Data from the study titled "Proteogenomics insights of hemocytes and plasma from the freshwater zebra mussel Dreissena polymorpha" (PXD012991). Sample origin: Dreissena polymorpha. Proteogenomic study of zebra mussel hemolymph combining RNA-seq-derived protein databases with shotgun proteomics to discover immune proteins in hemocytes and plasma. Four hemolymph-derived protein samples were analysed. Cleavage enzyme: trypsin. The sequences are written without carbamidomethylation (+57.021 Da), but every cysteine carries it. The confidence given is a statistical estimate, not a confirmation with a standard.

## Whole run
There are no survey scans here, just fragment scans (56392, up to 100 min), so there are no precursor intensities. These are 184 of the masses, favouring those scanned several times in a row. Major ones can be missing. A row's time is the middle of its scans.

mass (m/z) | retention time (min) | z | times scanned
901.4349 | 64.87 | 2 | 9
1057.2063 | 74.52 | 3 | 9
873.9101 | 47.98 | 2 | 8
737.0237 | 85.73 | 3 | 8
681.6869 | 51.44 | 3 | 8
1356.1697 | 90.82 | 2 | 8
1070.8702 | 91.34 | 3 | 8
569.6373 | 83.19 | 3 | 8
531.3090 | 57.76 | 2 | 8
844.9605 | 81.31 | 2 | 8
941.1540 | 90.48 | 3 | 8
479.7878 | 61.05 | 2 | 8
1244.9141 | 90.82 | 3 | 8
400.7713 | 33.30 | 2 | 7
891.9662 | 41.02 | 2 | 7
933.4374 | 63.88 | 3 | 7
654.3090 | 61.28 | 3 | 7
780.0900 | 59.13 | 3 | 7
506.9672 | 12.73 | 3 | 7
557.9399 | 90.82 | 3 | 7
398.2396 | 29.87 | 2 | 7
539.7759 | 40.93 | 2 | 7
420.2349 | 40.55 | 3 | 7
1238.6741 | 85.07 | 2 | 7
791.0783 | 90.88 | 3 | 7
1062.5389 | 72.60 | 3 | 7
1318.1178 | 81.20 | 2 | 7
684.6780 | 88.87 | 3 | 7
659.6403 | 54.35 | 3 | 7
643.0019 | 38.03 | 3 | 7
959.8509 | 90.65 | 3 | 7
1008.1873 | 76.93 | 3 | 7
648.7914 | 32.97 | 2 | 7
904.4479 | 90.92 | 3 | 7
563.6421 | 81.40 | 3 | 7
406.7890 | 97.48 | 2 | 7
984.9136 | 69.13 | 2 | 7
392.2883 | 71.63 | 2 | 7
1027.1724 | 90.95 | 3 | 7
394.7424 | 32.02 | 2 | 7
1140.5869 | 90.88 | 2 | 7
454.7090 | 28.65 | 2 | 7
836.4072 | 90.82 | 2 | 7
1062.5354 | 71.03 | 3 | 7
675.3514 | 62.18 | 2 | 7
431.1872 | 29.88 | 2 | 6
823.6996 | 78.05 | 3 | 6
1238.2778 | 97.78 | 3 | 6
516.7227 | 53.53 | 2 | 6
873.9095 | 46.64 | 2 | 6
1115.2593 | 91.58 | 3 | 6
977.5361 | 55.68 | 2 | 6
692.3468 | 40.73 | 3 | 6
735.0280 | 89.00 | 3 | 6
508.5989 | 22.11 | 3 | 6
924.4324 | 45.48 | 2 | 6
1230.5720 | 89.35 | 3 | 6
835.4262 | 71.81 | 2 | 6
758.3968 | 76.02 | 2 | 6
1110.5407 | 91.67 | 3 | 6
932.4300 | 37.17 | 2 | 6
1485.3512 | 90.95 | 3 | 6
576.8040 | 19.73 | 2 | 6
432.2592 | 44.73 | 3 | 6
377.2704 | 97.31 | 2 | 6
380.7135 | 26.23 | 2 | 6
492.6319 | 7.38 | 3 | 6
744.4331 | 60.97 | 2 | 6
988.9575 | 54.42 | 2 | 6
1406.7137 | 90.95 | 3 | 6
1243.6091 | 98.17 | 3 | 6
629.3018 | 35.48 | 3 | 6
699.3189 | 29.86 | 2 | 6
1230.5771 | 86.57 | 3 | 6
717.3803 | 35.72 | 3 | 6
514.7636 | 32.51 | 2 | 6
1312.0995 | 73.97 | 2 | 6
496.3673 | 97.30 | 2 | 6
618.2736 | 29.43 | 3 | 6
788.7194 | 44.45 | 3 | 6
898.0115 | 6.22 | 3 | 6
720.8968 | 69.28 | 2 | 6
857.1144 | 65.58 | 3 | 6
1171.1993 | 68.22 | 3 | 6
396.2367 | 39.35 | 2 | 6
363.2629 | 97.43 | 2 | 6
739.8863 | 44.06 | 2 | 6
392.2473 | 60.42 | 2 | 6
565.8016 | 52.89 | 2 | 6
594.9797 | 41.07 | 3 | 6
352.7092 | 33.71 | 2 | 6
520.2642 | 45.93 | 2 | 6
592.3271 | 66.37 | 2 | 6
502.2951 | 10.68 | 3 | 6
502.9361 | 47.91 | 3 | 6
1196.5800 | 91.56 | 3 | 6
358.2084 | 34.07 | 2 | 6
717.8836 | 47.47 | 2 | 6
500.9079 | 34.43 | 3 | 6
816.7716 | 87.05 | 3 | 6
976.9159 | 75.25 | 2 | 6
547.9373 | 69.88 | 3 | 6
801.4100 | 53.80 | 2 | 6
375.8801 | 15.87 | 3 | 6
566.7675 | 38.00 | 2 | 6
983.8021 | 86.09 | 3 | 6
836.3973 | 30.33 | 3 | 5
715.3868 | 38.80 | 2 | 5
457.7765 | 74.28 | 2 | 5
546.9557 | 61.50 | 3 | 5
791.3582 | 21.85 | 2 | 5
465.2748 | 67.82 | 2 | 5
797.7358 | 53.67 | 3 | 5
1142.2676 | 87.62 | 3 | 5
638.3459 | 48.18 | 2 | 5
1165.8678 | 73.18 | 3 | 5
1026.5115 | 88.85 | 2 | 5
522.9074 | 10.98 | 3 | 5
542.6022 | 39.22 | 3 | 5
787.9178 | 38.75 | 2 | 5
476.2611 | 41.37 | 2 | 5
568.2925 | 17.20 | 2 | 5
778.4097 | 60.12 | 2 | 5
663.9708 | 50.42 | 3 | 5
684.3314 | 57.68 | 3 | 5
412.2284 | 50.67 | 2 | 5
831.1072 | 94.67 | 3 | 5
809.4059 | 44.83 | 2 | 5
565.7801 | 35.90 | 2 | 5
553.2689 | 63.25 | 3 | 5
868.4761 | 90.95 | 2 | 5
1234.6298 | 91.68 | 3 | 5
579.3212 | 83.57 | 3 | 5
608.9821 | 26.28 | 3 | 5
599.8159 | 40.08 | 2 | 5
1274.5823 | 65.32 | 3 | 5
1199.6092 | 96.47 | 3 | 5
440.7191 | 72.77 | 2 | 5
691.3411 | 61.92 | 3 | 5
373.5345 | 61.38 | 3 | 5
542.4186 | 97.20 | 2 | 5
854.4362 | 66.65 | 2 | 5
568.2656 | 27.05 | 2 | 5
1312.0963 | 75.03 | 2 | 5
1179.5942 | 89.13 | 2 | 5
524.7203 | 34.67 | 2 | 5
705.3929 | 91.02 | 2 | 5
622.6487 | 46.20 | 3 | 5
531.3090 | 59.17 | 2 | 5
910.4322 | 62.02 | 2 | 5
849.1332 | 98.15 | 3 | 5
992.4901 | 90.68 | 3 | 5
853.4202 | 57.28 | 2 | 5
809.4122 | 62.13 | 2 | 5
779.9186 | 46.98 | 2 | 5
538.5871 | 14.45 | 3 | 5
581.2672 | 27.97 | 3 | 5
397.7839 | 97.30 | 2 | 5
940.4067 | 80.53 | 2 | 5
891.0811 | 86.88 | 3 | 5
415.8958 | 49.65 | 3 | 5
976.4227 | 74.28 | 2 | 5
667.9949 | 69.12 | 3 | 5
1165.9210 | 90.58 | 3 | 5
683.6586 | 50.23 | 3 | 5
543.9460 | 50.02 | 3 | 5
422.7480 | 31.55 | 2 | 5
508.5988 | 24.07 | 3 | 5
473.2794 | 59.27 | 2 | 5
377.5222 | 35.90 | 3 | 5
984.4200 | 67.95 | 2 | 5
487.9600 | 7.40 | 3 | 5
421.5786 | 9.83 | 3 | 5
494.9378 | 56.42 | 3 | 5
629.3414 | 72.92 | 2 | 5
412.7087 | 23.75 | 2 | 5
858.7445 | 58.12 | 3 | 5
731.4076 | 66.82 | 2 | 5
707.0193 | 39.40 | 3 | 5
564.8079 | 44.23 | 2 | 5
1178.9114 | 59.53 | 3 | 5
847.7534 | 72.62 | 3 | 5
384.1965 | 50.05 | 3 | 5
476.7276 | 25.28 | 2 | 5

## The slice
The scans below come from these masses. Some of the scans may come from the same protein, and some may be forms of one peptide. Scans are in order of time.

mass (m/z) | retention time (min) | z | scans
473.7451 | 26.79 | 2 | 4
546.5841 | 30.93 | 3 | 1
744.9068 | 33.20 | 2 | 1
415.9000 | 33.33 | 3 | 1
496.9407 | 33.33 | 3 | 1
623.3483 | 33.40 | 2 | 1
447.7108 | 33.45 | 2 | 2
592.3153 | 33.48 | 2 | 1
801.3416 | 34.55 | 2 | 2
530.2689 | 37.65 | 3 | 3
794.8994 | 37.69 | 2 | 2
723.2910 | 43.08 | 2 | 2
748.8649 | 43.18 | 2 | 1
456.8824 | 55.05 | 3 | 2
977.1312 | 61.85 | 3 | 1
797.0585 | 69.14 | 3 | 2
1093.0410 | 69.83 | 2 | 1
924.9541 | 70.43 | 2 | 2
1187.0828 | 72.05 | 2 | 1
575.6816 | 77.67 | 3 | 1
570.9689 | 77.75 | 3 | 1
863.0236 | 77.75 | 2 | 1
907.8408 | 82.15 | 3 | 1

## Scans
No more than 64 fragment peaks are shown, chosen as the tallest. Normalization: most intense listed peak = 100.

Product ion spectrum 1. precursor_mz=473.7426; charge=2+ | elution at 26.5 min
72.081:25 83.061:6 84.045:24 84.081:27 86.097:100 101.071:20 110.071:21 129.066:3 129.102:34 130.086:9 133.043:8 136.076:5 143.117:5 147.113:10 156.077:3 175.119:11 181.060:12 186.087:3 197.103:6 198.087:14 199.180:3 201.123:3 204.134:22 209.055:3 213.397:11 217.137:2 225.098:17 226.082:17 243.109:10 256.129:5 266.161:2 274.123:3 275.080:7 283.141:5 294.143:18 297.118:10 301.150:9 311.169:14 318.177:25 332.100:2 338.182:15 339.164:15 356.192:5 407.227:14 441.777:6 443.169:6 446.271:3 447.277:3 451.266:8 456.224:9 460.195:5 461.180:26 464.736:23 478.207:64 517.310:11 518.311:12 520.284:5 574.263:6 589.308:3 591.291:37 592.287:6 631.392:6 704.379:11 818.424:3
Labelled peaks:
84.045  Q-NH3 immonium
84.081  K-NH3 immonium
86.097  L/I immonium
101.071  a1
129.102  y1-H2O
130.086  y1-NH3
133.043  C(cam) immonium
147.113  y1
204.134  y2
225.098  b2-H2O
226.082  b2-NH3
243.109  b2
274.123  int. LC
275.080  int. CN
301.150  y3-NH3
318.177  y3
332.100  int. CNG
338.182  b3-H2O
339.164  b3-NH3
356.192  b3
451.266  b4-H2O
460.195  y4-H2O
461.180  y4-NH3
464.736  parent-H2O++
478.207  y4
574.263  y5-NH3
591.291  y5
704.379  y6
818.424  y7
Match: QNLLCNGK - confident, 99%

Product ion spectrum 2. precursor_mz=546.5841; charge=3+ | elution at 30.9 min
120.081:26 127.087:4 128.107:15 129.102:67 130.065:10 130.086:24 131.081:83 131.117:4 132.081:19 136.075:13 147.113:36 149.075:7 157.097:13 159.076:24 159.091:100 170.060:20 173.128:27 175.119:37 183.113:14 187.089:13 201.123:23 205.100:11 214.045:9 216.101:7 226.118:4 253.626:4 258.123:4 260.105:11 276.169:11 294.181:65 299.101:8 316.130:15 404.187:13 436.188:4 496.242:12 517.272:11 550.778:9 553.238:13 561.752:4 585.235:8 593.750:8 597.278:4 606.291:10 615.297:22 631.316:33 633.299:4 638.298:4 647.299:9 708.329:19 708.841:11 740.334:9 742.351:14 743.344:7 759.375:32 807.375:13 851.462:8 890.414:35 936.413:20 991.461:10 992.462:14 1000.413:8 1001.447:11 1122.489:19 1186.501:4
Labelled peaks:
120.081  F immonium
129.102  y1-H2O
130.086  y1-NH3
131.081  a2
147.113  y1
159.076  b2
159.091  W immonium
276.169  y2-H2O
294.181  y2
496.242  y4
615.297  y10-CH4SO++
633.299  y5
638.298  y10-H2O++
647.299  y10++
740.334  y11++
Match: SAWEVM[+15.9949]REHSDFK - confident, 99%

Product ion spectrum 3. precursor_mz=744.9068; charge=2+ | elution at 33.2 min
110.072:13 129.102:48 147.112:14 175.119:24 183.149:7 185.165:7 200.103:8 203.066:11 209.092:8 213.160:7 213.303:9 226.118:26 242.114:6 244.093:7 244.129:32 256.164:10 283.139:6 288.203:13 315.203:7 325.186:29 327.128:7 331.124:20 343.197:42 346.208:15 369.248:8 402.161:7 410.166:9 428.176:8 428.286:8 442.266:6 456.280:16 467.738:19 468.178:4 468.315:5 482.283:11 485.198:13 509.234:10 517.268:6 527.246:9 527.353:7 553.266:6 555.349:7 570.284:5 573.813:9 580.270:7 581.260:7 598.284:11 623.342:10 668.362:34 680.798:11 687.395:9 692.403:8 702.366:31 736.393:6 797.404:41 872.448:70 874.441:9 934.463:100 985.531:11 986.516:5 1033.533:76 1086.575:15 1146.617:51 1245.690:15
Labelled peaks:
110.072  H immonium
175.119  y1
185.165  int. VI-CO
213.160  int. VI
226.118  b2-H2O
244.129  b2
288.203  y2
315.203  a3
325.186  b3-H2O
343.197  b3
428.286  a4
456.280  b4
467.738  y7++
482.283  y4
517.268  y8++
527.353  a5
555.349  b5
573.813  y9++
623.342  y10++
668.362  y5
687.395  y11++
692.403  b6
736.393  parent-NH3++
797.404  y6
934.463  y7
1033.533  y8
1146.617  y9
1245.690  y10
Match: DKVIVHEWGHLR - confident, 99%
Likely also present: SDQATLPDNTVAQK (2+, m/z 744.37): y1 147.112, b2 203.066, b3 331.124, y3 346.208, b4 402.161, y8 872.448, y9 985.531, y10 1086.575

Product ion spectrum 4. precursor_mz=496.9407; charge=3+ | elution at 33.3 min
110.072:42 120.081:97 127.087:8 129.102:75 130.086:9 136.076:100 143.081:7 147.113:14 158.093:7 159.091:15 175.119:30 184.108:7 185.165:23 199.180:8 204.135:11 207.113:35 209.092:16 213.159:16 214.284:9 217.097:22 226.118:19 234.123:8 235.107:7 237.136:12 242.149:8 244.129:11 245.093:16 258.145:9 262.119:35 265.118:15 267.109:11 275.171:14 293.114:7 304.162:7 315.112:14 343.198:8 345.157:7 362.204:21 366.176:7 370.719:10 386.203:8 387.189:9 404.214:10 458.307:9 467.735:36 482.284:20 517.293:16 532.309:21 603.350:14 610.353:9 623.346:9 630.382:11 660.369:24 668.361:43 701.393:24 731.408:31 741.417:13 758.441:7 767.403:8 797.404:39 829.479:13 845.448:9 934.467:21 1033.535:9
Same neutral mass as scan 3, in a different charge state and at about the same time. The peaks in common include that scan's y1, y4, y5, y6, y7, y7++, y8 and y10++.
Labelled peaks:
110.072  H immonium
158.093  y1-NH3
159.091  W immonium
175.119  y1
226.118  b2-H2O
244.129  b2
343.198  b3
366.176  int. VHE
467.735  y7++
482.284  y4
623.346  y10++
668.361  y5
797.404  y6
934.467  y7
1033.535  y8
Match: DKVIVHEWGHLR - confident, 98%
Likely also present: YAQIIQEK (2+, m/z 496.77): y1 147.113, b2 235.107, y3 404.214, y5 630.382, y6 758.441, y7 829.479

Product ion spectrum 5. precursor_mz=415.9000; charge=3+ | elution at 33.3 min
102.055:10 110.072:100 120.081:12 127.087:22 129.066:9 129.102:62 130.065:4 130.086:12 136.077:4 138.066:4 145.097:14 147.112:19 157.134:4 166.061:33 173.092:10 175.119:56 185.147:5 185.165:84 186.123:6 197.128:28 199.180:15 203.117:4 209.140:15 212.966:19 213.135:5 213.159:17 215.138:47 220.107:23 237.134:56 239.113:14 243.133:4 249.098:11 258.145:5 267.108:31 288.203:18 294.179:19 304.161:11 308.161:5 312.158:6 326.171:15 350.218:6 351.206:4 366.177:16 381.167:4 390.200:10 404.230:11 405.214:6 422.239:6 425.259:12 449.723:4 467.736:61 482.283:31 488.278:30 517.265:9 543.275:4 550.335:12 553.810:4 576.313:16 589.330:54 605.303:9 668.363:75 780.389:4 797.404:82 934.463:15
Compared with scan 3, the neutral mass is about 243.12 Da lighter. Recurring here: scan 3's y1, y2, y4, y5, y6, y7, y7++ and y8++. Moved by the same mass: scan 3's b4 to 213.159 (b2 here).
Labelled peaks:
102.055  E immonium
110.072  H immonium
175.119  y1
185.165  a2
209.140  int. VH-CO
213.135  y3++
213.159  b2
237.134  int. VH
239.113  int. HE-CO
249.098  int. HE-H2O
267.108  int. HE
288.203  y2
312.158  y7+++
326.171  y5-NH3++
350.218  int. IVH
366.177  int. VHE
381.167  int. WGH
390.200  y6-H2O++
425.259  y3
467.736  y7++
482.283  y4
517.265  y8++
668.363  y5
797.404  y6
934.463  y7
Match: VIVHEWGHLR - confident, 99%

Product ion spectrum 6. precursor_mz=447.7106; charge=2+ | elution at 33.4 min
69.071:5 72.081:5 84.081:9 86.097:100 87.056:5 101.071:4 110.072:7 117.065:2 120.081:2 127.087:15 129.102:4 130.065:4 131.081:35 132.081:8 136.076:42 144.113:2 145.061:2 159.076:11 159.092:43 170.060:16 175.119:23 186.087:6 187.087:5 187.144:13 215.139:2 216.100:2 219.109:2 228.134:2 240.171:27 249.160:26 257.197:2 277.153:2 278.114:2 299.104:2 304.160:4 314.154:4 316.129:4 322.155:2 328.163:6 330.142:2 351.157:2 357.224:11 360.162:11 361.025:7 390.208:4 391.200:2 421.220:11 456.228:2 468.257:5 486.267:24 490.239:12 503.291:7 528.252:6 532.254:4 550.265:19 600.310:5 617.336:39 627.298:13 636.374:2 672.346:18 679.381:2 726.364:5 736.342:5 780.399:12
Labelled peaks:
72.081  V immonium
131.081  a2
159.076  b2
159.092  W immonium
175.119  y1
322.155  y2
357.224  y3-CH4SO
360.162  y5-NH3++
421.220  y3
486.267  y4-CH4SO
532.254  y4-H2O
550.265  y4
672.346  y5-CH4SO
736.342  y5
Match: SAWEVM[+15.9949]R - confident, 99%

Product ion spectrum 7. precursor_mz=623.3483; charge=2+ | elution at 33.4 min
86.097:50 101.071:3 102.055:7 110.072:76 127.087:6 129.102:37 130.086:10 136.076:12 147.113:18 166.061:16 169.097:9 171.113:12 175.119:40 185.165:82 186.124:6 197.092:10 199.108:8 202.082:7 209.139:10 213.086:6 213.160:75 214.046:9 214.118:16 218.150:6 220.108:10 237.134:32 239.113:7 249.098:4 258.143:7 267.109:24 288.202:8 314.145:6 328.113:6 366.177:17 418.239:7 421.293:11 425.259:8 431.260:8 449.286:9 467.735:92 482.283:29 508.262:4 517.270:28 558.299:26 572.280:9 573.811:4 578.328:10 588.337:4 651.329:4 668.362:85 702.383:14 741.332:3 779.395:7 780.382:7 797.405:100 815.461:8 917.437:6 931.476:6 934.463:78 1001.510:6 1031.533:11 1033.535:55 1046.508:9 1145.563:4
The same neutral mass as scan 5, in a different charge state and at about the same time. Shared peaks include scan 5's y2, y3, y4, y5, y6, y7, y7++ and y8++.
Labelled peaks:
86.097  L/I immonium
102.055  E immonium
110.072  H immonium
175.119  y1
185.165  a2
209.139  int. VH-CO
213.160  b2
237.134  int. VH
239.113  int. HE-CO
249.098  int. HE-H2O
267.109  int. HE
288.202  y2
366.177  int. VHE
421.293  a4
425.259  y3
449.286  b4
467.735  y7++
482.283  y4
508.262  y8-H2O++
517.270  y8++
573.811  y9++
578.328  b5
651.329  y5-NH3
668.362  y5
779.395  y6-H2O
780.382  y6-NH3
797.405  y6
917.437  y7-NH3
934.463  y7
1033.535  y8
Match: VIVHEWGHLR - confident, 99%

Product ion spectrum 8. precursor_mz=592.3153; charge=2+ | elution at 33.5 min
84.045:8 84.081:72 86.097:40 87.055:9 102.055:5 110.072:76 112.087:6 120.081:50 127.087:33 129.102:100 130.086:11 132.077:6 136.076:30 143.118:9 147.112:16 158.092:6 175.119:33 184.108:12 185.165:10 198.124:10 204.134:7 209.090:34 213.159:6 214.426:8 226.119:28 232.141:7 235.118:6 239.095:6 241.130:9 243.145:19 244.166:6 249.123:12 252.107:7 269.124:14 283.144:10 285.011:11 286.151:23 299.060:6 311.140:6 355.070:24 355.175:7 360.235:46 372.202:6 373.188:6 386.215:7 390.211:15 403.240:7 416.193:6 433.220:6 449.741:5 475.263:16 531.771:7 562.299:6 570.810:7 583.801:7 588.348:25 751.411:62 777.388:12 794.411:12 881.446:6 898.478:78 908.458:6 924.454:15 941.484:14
Labelled peaks: no ion series assigned
Match: no reliable match

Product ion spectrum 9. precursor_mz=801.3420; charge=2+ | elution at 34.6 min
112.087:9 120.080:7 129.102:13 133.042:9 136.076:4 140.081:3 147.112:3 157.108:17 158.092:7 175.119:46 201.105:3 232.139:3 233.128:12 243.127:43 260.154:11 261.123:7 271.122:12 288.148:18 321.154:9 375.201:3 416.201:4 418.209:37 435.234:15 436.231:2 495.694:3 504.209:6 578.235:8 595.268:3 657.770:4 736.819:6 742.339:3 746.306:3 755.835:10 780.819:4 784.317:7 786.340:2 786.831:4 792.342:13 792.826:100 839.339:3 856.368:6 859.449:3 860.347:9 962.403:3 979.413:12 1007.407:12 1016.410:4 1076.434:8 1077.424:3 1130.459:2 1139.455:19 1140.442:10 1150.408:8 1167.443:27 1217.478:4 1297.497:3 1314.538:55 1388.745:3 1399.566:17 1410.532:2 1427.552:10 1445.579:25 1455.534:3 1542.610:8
Labelled peaks:
112.087  R-NH3 immonium
120.080  F immonium
133.042  C(cam) immonium
136.076  Y immonium
157.108  y1-H2O
158.092  y1-NH3
175.119  y1
233.128  int. PY-CO
260.154  a2
261.123  int. PY
271.122  b2-NH3
288.148  b2
321.154  y2-NH3
418.209  y3-NH3
435.234  y3
495.694  b8-NH3++
504.209  b8++
578.235  y4-NH3
595.268  y4
657.770  y10++
742.339  y5
746.306  b6
792.342  parent-H2O++
792.826  parent-NH3++
839.339  y6-NH3
856.368  y6
860.347  b7
1007.407  b8
1016.410  y7
1130.459  y8
1139.455  a9
1150.408  b9-NH3
1167.443  b9
1217.478  y9
1297.497  y10-NH3
1314.538  y10
1399.566  a11
1410.532  b11-NH3
1427.552  b11
1445.579  y11
Match: RMPSNCNFCPYR - confident, 99%

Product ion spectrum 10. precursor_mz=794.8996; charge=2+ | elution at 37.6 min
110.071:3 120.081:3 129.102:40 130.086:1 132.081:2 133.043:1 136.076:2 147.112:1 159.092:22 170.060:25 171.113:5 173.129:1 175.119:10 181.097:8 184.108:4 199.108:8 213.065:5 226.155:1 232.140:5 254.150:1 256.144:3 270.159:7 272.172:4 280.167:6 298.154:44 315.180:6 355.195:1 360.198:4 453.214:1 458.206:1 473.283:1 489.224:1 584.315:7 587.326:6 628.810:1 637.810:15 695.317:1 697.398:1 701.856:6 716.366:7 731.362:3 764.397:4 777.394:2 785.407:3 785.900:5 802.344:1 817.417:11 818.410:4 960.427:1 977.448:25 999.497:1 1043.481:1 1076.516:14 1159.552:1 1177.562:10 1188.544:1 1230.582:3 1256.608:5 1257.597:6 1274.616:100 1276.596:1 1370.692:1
Labelled peaks:
133.043  C(cam) immonium
159.092  W immonium
171.113  int. PT-CO
175.119  y1
181.097  int. PT-H2O
199.108  int. PT
226.155  int. KP
232.140  y2
298.154  b2-NH3
315.180  b2
360.198  y3
458.206  int. PTVC
473.283  y4
489.224  y8++
587.326  y5
628.810  y11-H2O++
637.810  y11++
701.856  y12++
716.366  y6
785.900  parent-H2O++
817.417  y7
960.427  y8-NH3
977.448  y8
1076.516  y9
1159.552  y10-H2O
1177.562  y10
1256.608  y11-H2O
1257.597  y11-NH3
1274.616  y11
Match: WKPTVCTENIQGR - confident, 99%

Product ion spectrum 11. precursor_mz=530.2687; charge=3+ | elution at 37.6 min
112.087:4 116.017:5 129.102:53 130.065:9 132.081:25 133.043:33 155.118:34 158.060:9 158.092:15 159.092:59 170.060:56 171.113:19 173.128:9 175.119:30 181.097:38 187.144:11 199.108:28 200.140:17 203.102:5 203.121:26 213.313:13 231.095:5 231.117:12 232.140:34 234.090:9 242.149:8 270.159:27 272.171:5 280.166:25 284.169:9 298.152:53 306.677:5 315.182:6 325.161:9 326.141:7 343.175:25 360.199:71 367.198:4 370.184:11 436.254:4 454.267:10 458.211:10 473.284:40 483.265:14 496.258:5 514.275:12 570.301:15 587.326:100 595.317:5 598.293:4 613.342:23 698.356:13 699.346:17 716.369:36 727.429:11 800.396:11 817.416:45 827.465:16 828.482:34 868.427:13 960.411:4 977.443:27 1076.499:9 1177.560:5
Same neutral mass as scan 10, in a different charge state and at about the same time. Recurring here: that scan's y3, y4, y5, y6, y7, y8, y9 and y10.
Labelled peaks:
112.087  R-NH3 immonium
133.043  C(cam) immonium
158.092  b2++
159.092  W immonium
171.113  int. PT-CO
175.119  y1
181.097  int. PT-H2O
199.108  int. PT
232.140  y2
242.149  int. IQ
298.152  b2-NH3
306.677  b5++
315.182  b2
343.175  y3-NH3
360.199  y3
473.284  y4
496.258  b4-NH3
570.301  y5-NH3
587.326  y5
595.317  b5-NH3
698.356  y6-H2O
699.346  y6-NH3
716.369  y6
800.396  y7-NH3
817.416  y7
960.411  y8-NH3
977.443  y8
1076.499  y9
1177.560  y10
Match: WKPTVCTENIQGR - confident, 99%

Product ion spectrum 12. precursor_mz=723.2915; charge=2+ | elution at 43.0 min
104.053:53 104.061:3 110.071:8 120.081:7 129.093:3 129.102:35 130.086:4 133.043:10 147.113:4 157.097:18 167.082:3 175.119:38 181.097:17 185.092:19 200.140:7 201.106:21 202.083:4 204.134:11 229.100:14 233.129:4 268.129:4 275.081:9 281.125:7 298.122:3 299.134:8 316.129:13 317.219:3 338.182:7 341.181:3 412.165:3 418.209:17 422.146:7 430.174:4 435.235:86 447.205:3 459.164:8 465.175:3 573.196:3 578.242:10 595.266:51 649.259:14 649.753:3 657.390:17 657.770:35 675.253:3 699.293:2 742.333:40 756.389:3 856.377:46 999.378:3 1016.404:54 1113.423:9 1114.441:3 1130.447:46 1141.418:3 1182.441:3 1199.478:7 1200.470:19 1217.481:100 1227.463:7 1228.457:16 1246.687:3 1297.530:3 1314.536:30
Relative to scan 9, the neutral mass is about 156.10 Da lighter. Shared peaks include scan 9's y4, y5, y6, y7, y8, y9, y10 and y10++.
Labelled peaks:
104.053  M immonium
120.081  F immonium
133.043  C(cam) immonium
157.097  int. PS-CO
167.082  int. PS-H2O
175.119  y1
185.092  int. PS
201.106  a2
202.083  int. SN
229.100  b2
275.081  int. NC
281.125  int. PSN-H2O
298.122  b3-H2O
299.134  int. PSN
316.129  b3
338.182  y2
412.165  b4-H2O
418.209  y3-NH3
422.146  int. CNF
430.174  b4
435.235  y3
459.164  int. PSNC
578.242  y4-NH3
595.266  y4
649.259  y10-NH3++
657.770  y10++
742.333  y5
856.377  y6
999.378  y7-NH3
1016.404  y7
1113.423  y8-NH3
1130.447  y8
1199.478  y9-H2O
1217.481  y9
1314.536  y10
Match: MPSNCNFCPYR - confident, 99%

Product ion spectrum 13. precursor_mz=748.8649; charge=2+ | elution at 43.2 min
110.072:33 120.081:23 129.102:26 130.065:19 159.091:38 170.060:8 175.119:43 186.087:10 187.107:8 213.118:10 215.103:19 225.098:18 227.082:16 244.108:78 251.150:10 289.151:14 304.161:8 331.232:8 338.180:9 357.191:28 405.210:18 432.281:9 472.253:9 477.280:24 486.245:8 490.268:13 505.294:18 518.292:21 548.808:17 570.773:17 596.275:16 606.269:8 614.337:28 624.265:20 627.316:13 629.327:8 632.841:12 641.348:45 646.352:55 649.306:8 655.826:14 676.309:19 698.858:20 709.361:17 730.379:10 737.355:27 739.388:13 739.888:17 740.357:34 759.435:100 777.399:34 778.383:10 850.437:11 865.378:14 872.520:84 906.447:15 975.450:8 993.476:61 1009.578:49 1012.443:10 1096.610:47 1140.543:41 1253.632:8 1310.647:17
Labelled peaks:
110.072  H immonium
120.081  F immonium
129.102  y1-H2O
159.091  W immonium
244.108  b2
357.191  b3
477.280  y4
486.245  b4-H2O
570.773  y9++
614.337  y5
627.316  y10++
655.826  y11++
740.357  parent-NH3++
777.399  y6
906.447  y7
993.476  y8
1140.543  y9
1253.632  y10
1310.647  y11
Match: WGLFSEYHSSRK - confident, 99%
Likely also present: VDGQSHLIQLTER (2+, m/z 748.40): y1 175.119, b2 215.103, y2 304.161, y3 405.210, y4 518.292, y5 646.352, b7 737.355, y6 759.435, b8 850.437, y7 872.520, y8 1009.578, y9 1096.610

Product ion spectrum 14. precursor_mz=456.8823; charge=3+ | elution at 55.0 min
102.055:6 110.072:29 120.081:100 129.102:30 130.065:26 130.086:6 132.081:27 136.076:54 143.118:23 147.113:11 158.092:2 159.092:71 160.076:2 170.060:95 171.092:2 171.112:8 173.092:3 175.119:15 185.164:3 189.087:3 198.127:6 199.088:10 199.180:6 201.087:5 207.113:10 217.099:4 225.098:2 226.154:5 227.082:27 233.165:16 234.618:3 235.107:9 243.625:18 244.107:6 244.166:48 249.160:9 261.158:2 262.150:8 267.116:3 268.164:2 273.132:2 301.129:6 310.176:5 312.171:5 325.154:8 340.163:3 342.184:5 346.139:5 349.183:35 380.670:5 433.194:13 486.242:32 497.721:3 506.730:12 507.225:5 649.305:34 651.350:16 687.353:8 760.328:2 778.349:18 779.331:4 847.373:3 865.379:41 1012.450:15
Against scan 13, this peptide measures about 128.09 Da lighter. Shared peaks include scan 13's b2. Moved by the same mass: that scan's y4 to 349.183 (y3 here), y5 to 486.242 (y4 here), y6 to 649.305 (y5 here), y7 to 778.349 (y6 here), y8 to 865.379 (y7 here).
Labelled peaks:
102.055  E immonium
110.072  H immonium
120.081  F immonium
136.076  Y immonium
143.118  int. GL-CO
158.092  y1-NH3
159.092  W immonium
171.112  int. GL
175.119  y1
207.113  int. FS-CO
217.099  int. FS-H2O
225.098  int. HS
233.165  int. LF-CO
234.618  y4-H2O++
235.107  int. FS
243.625  y4++
244.107  b2
261.158  int. LF
262.150  y2
301.129  int. YH
325.154  y5++
349.183  y3
380.670  y6-H2O++
433.194  y7++
486.242  y4
497.721  y8-H2O++
506.730  y8++
649.305  y5
778.349  y6
847.373  y7-H2O
865.379  y7
1012.450  y8
Match: WGLFSEYHSSR - confident, 99%

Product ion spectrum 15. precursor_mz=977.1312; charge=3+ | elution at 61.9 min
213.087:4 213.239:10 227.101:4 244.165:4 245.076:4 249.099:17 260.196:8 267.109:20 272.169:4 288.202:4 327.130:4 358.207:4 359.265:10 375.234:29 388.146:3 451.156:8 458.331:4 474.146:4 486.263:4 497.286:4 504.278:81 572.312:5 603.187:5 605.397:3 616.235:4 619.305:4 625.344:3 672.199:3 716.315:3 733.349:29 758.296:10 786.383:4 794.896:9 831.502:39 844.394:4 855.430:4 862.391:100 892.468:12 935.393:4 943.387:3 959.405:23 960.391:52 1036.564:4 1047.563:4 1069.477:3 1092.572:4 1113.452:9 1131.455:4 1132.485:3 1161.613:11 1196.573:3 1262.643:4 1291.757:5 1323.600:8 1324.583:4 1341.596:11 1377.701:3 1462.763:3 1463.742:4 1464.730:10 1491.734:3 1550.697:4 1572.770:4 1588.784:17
Labelled peaks:
249.099  b2-H2O
260.196  y2
267.109  b2
327.130  int. PDN
359.265  y3
388.146  int. N[+0.9840]GNT
451.156  b4-H2O
458.331  y4
572.312  y10-H2O++
605.397  y5
616.235  b5
786.383  y14-NH3++
794.896  y14++
831.502  y7
1047.563  y9
1113.452  b10-H2O
1131.455  b10
1161.613  y10
1262.643  y11
1323.600  b12-H2O
1324.583  b12-NH3
1341.596  b12
1491.734  y13
1588.784  y14
Match: EHSDFKN[+0.9840]GNTPLPDNTNTDPEFVVLK - leaning, 70%; or EHSDFKNGN[+0.9840]TPLPDNTNTDPEFVVLK - doubtful, 20%

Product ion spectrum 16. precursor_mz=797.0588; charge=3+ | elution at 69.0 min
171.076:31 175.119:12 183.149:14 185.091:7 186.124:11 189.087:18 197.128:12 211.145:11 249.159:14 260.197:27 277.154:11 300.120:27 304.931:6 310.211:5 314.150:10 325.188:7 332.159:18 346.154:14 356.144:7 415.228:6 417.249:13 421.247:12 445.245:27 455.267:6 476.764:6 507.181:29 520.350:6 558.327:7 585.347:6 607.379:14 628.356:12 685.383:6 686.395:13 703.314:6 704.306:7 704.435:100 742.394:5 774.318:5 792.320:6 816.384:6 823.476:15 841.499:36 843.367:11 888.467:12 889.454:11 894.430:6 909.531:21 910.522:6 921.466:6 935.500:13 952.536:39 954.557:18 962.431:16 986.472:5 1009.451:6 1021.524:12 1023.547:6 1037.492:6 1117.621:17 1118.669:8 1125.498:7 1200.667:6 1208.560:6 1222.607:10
Labelled peaks:
171.076  b2-H2O
185.091  int. PS
186.124  int. GK
189.087  b2
249.159  int. LY-CO
260.197  y2
277.154  int. LY
300.120  b3-H2O
314.150  int. PSF-H2O
332.159  int. PSF
346.154  int. CGK
421.247  y7++
445.245  int. PSFL
520.350  y4
558.327  int. PSFLL
607.379  y5
704.435  y6
774.318  b7-H2O
792.320  b7
823.476  y7-H2O
841.499  y7
843.367  b14++
962.431  b9
1117.621  y9
1125.498  b10
Match: STECGKEGLYM[+15.9949]YLHPSFLLK - confident, 99%

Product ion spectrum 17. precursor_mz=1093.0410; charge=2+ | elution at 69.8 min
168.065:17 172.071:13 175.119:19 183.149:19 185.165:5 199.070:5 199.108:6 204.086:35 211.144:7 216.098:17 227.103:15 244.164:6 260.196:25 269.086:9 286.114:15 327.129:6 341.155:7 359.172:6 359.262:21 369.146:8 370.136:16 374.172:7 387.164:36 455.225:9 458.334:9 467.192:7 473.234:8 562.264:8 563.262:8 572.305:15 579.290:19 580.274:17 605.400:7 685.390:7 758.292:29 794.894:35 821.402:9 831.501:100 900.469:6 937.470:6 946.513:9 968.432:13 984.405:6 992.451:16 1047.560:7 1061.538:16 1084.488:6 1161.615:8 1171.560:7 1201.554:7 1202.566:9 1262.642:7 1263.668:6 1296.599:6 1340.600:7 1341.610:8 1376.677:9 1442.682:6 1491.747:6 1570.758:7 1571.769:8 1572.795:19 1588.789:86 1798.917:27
Labelled peaks:
172.071  b2
183.149  int. PL-CO
199.108  int. TP
211.144  int. PL
216.098  int. NT
227.103  int. PE
260.196  y2
269.086  b3-NH3
286.114  b3
327.129  int. PDN
359.262  y3
369.146  b4-H2O
370.136  b4-NH3
374.172  int. PEF
387.164  b4
458.334  y4
467.192  b5-NH3
473.234  int. PEFV
572.305  y10-H2O++
579.290  b6-H2O
580.274  b6-NH3
605.400  y5
685.390  int. PEFVVL
794.894  y14++
831.501  y7
946.513  y8
1047.560  y9
1161.615  y10
1262.642  y11
1491.747  y13
1570.758  y14-H2O
1571.769  y14-NH3
1588.789  y14
1798.917  y16
Match: NGNTPLPDNTNTDPEFVVLK - confident, 99%

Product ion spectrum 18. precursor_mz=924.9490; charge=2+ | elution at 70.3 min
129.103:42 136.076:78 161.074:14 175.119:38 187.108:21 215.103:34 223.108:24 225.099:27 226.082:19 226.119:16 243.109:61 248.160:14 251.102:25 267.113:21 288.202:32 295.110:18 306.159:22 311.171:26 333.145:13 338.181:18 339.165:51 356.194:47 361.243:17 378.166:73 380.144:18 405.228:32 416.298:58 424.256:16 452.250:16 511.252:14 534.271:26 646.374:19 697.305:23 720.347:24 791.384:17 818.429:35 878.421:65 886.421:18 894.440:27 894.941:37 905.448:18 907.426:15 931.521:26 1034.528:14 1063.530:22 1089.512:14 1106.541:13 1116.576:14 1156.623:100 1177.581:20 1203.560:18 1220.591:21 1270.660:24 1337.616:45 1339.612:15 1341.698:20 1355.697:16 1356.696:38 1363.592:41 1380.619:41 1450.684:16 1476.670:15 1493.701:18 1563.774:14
Relative to scan 1, this peptide measures about 902.41 Da heavier. The peaks in common include that scan's b2 and b3. Shifted by that mass: that scan's y2 to 1106.541 (y9 here), y3 to 1220.591 (y10 here), y4 to 1380.619 (y11 here), y5 to 1493.701 (y12 here).
Labelled peaks:
175.119  y1
225.099  b2-H2O
226.082  b2-NH3
243.109  b2
306.159  y2
338.181  b3-H2O
339.165  b3-NH3
356.194  b3
405.228  y3
452.250  b4-NH3
534.271  y4
720.347  y5
791.384  y6
878.421  y7
1089.512  y9-NH3
1106.541  y9
1203.560  y10-NH3
1220.591  y10
1363.592  y11-NH3
1380.619  y11
1476.670  y12-NH3
1493.701  y12
Match: QNLLCNGK[+43.0058]SAWEVMR - fairly confident, 90%

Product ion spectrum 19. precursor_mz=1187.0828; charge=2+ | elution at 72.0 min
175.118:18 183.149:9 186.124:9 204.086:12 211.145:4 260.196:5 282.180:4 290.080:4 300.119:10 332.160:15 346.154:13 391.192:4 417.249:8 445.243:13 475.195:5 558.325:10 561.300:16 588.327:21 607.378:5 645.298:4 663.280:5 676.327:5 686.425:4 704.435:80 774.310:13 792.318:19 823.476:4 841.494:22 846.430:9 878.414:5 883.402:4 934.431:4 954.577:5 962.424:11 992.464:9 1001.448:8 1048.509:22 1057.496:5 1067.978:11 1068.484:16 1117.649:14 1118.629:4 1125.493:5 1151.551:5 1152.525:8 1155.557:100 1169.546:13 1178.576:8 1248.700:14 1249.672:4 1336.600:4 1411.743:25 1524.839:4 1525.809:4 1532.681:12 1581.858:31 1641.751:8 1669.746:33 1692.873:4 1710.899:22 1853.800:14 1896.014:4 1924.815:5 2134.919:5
Compared with scan 16, this peptide measures about 16.00 Da lighter. The peaks in common include scan 16's b7, b9, b10, y2, y5, y6 and y7.
Labelled peaks:
186.124  int. GK
260.196  y2
290.080  int. EC
300.119  b3-H2O
332.160  int. PSF
346.154  int. CGK
445.243  int. PSFL
475.195  int. ECGK
607.378  y5
663.280  b6
686.425  y6-H2O
704.435  y6
774.310  b7-H2O
792.318  b7
823.476  y7-H2O
841.494  y7
934.431  a9
954.577  y8
962.424  b9
1057.496  b18++
1117.649  y9
1125.493  b10
1178.576  parent-NH3++
1248.700  y10
1411.743  y11
1524.839  y12
1532.681  b13
1581.858  y13
1641.751  a14
1669.746  b14
1692.873  y14-H2O
1710.899  y14
1853.800  b16
1896.014  y16
Match: STECGKEGLYMYLHPSFLLK - confident, 99%

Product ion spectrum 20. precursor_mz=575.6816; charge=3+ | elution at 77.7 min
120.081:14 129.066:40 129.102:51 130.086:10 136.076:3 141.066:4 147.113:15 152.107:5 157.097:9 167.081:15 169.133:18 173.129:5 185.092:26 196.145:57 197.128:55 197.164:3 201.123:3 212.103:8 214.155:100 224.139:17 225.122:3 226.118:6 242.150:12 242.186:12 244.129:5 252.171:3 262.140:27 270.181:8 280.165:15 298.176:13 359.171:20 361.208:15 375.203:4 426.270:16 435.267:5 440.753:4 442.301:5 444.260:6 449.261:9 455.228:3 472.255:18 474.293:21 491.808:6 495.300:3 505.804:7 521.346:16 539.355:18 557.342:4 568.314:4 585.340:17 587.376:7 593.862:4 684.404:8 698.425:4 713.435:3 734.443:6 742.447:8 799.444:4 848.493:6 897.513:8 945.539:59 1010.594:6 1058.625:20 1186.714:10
Labelled peaks:
120.081  F immonium
129.102  y1-H2O
130.086  y1-NH3
147.113  y1
157.097  int. PS-CO
167.081  int. PS-H2O
173.129  int. SI-CO
185.092  int. PS
201.123  int. SI
212.103  int. PN
214.155  a2
224.139  b2-H2O
225.122  b2-NH3
242.150  b2
242.186  int. IK
244.129  y2-H2O
262.140  y2
280.165  int. IPS-H2O
298.176  int. IPS
359.171  int. PNF
361.208  y3
375.203  int. NFI
426.270  int. PSIK
442.301  int. SIKL
472.255  int. LPNF
474.293  y4
495.300  y13+++
539.355  int. PSIKL
585.340  int. PNFIL
587.376  y5
593.862  y10++
684.404  int. PNFILV
734.443  y6
742.447  y13++
848.493  y7
945.539  y8
1058.625  y9
1186.714  y10
Match: QIPSIKLPNFILVDK - confident, 99%

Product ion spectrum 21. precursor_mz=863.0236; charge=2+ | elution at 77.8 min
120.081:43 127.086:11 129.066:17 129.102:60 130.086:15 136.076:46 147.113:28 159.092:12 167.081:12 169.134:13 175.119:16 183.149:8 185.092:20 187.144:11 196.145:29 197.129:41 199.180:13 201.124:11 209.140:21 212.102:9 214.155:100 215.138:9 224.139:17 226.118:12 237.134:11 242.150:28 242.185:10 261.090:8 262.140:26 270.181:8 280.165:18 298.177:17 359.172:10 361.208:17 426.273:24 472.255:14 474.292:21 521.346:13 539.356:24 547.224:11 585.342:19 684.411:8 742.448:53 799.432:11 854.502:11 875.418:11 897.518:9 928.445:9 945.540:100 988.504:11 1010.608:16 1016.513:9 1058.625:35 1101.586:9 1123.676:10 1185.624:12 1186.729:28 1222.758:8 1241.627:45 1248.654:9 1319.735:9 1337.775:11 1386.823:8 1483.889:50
The same neutral mass as scan 20, in a different charge state and at about the same time. Shared peaks include scan 20's y1, y2, y3, y4, y8, y9, y10 and y13++.
Labelled peaks:
120.081  F immonium
129.102  y1-H2O
130.086  y1-NH3
147.113  y1
167.081  int. PS-H2O
185.092  int. PS
201.124  int. SI
212.102  int. PN
214.155  a2
224.139  b2-H2O
242.150  b2
242.185  int. IK
262.140  y2
280.165  int. IPS-H2O
298.177  int. IPS
359.172  int. PNF
361.208  y3
426.273  int. PSIK
472.255  int. LPNF
474.292  y4
539.356  int. PSIKL
585.342  int. PNFIL
684.411  int. PNFILV
742.448  y13++
854.502  parent-NH3++
945.540  y8
1058.625  y9
1186.729  y10
1483.889  y13
Match: QIPSIKLPNFILVDK - confident, 99%

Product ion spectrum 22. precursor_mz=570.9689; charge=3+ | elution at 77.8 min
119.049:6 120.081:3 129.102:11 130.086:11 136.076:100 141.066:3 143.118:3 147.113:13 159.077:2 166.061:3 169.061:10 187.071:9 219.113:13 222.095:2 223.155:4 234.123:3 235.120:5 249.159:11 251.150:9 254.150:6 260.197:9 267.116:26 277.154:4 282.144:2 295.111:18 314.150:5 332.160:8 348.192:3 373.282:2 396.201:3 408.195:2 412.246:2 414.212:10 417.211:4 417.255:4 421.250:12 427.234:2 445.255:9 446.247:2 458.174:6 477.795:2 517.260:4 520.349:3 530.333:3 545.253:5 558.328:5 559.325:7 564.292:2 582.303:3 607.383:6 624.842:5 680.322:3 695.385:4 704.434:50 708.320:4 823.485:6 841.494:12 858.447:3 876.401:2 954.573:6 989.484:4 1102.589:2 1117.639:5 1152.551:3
Against scan 19, the neutral mass is about 662.27 Da lighter. Recurring here: that scan's y2, y5, y6, y7, y8 and y9.
Labelled peaks:
120.081  F immonium
129.102  y1-H2O
130.086  y1-NH3
136.076  Y immonium
147.113  y1
159.077  a2
169.061  b2-H2O
187.071  b2
223.155  int. LH-CO
235.120  int. HP
249.159  int. LY-CO
251.150  int. LH
260.197  y2
267.116  int. YM-CO
277.154  int. LY
282.144  b3-H2O
295.111  int. YM
314.150  int. PSF-H2O
332.160  int. PSF
348.192  int. SFL
373.282  y3
408.195  int. LYM
412.246  y7-H2O++
414.212  int. YLH
421.250  y7++
458.174  int. YMY
477.795  y8++
520.349  y4
545.253  int. MYLH
558.328  int. PSFLL
559.325  y9++
607.383  y5
624.842  y10++
704.434  y6
823.485  y7-H2O
841.494  y7
954.573  y8
1117.639  y9
Match: EGLYMYLHPSFLLK - confident, 99%

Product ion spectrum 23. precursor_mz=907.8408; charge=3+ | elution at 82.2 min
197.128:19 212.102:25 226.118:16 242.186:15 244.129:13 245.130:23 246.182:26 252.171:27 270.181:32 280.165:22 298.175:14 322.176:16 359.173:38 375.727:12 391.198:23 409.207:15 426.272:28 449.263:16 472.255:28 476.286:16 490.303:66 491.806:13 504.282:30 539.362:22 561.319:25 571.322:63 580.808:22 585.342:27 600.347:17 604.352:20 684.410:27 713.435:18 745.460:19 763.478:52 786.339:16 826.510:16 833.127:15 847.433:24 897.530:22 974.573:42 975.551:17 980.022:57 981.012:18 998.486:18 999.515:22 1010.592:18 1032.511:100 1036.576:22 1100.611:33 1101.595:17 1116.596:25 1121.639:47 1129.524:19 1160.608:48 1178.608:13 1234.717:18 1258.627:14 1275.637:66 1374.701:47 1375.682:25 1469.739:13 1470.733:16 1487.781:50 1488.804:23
Labelled peaks:
197.128  y3++
212.102  int. PN
242.186  int. IK
244.129  int. DK
245.130  int. PF
246.182  y2
280.165  int. IPS-H2O
298.175  int. IPS
322.176  b3
359.173  int. PNF
391.198  b4-H2O
409.207  b4
426.272  int. PSIK
472.255  int. LPNF
490.303  y4
504.282  b5-H2O
561.319  b10++
580.808  y10++
585.342  int. PNFIL
604.352  y5
684.410  int. PNFILV
745.460  b7-H2O
763.478  b7
847.433  y7
974.573  b9
980.022  y17++
1032.511  y9
1036.576  y18++
1100.611  y19++
1116.596  b20++
1121.639  b10
1160.608  y10
1234.717  b11
1275.637  y11
1374.701  y12
1487.781  y13
Match: [-17.0265]-QIPSIKLPNFILVDKGQNENPFVK - confident, 99%

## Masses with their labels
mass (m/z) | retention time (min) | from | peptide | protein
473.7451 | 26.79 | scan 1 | QNLLCNGK | VWFA domain-containing protein (A0A9D4JKC9)
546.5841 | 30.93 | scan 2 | SAWEVM[+15.9949]REHSDFK | VWFA domain-containing protein (A0A9D4JKC9)
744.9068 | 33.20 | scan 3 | DKVIVHEWGHLR | VWFA domain-containing protein (A0A9D4JKC9)
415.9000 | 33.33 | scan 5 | VIVHEWGHLR | VWFA domain-containing protein (A0A9D4JKC9)
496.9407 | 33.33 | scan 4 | DKVIVHEWGHLR | VWFA domain-containing protein (A0A9D4JKC9)
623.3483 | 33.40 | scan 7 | VIVHEWGHLR | VWFA domain-containing protein (A0A9D4JKC9)
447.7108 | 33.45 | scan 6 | SAWEVM[+15.9949]R | VWFA domain-containing protein (A0A9D4JKC9)
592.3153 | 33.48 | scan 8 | not assigned | -
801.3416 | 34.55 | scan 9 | RMPSNCNFCPYR | VWFA domain-containing protein (A0A9D4JKC9)
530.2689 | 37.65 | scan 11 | WKPTVCTENIQGR | VWFA domain-containing protein (A0A9D4JKC9)
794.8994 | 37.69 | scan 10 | WKPTVCTENIQGR | VWFA domain-containing protein (A0A9D4JKC9)
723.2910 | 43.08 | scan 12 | MPSNCNFCPYR | VWFA domain-containing protein (A0A9D4JKC9)
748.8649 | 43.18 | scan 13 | WGLFSEYHSSRK | VWFA domain-containing protein (A0A9D4JKC9)
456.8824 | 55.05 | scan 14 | WGLFSEYHSSR | VWFA domain-containing protein (A0A9D4JKC9)
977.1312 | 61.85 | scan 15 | EHSDFKN[+0.9840]GNTPLPDNTNTDPEFVVLK (uncertain) | VWFA domain-containing protein (A0A9D4JKC9)
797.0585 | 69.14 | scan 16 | STECGKEGLYM[+15.9949]YLHPSFLLK | VWFA domain-containing protein (A0A9D4JKC9)
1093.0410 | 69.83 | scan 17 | NGNTPLPDNTNTDPEFVVLK | VWFA domain-containing protein (A0A9D4JKC9)
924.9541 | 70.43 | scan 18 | QNLLCNGK[+43.0058]SAWEVMR | VWFA domain-containing protein (A0A9D4JKC9)
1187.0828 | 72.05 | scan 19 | STECGKEGLYMYLHPSFLLK | VWFA domain-containing protein (A0A9D4JKC9)
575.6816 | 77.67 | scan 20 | QIPSIKLPNFILVDK | VWFA domain-containing protein (A0A9D4JKC9)
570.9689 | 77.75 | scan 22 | EGLYMYLHPSFLLK | VWFA domain-containing protein (A0A9D4JKC9)
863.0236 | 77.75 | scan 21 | QIPSIKLPNFILVDK | VWFA domain-containing protein (A0A9D4JKC9)
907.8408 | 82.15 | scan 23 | [-17.0265]-QIPSIKLPNFILVDKGQNENPFVK | VWFA domain-containing protein (A0A9D4JKC9)

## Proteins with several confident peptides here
- Scans 1, 2, 3, 4, 5, 6, 7, 9, 10, 11, 12, 13, 14, 15, 16, 17, 18, 19, 20, 21, 22 and 23: 17 peptides of VWFA domain-containing protein (DPMN_143807, A0A9D4JKC9). These scans cover residues 87-130, 140-163, 173-185, 207-218 and 260-300 of its 908 residues.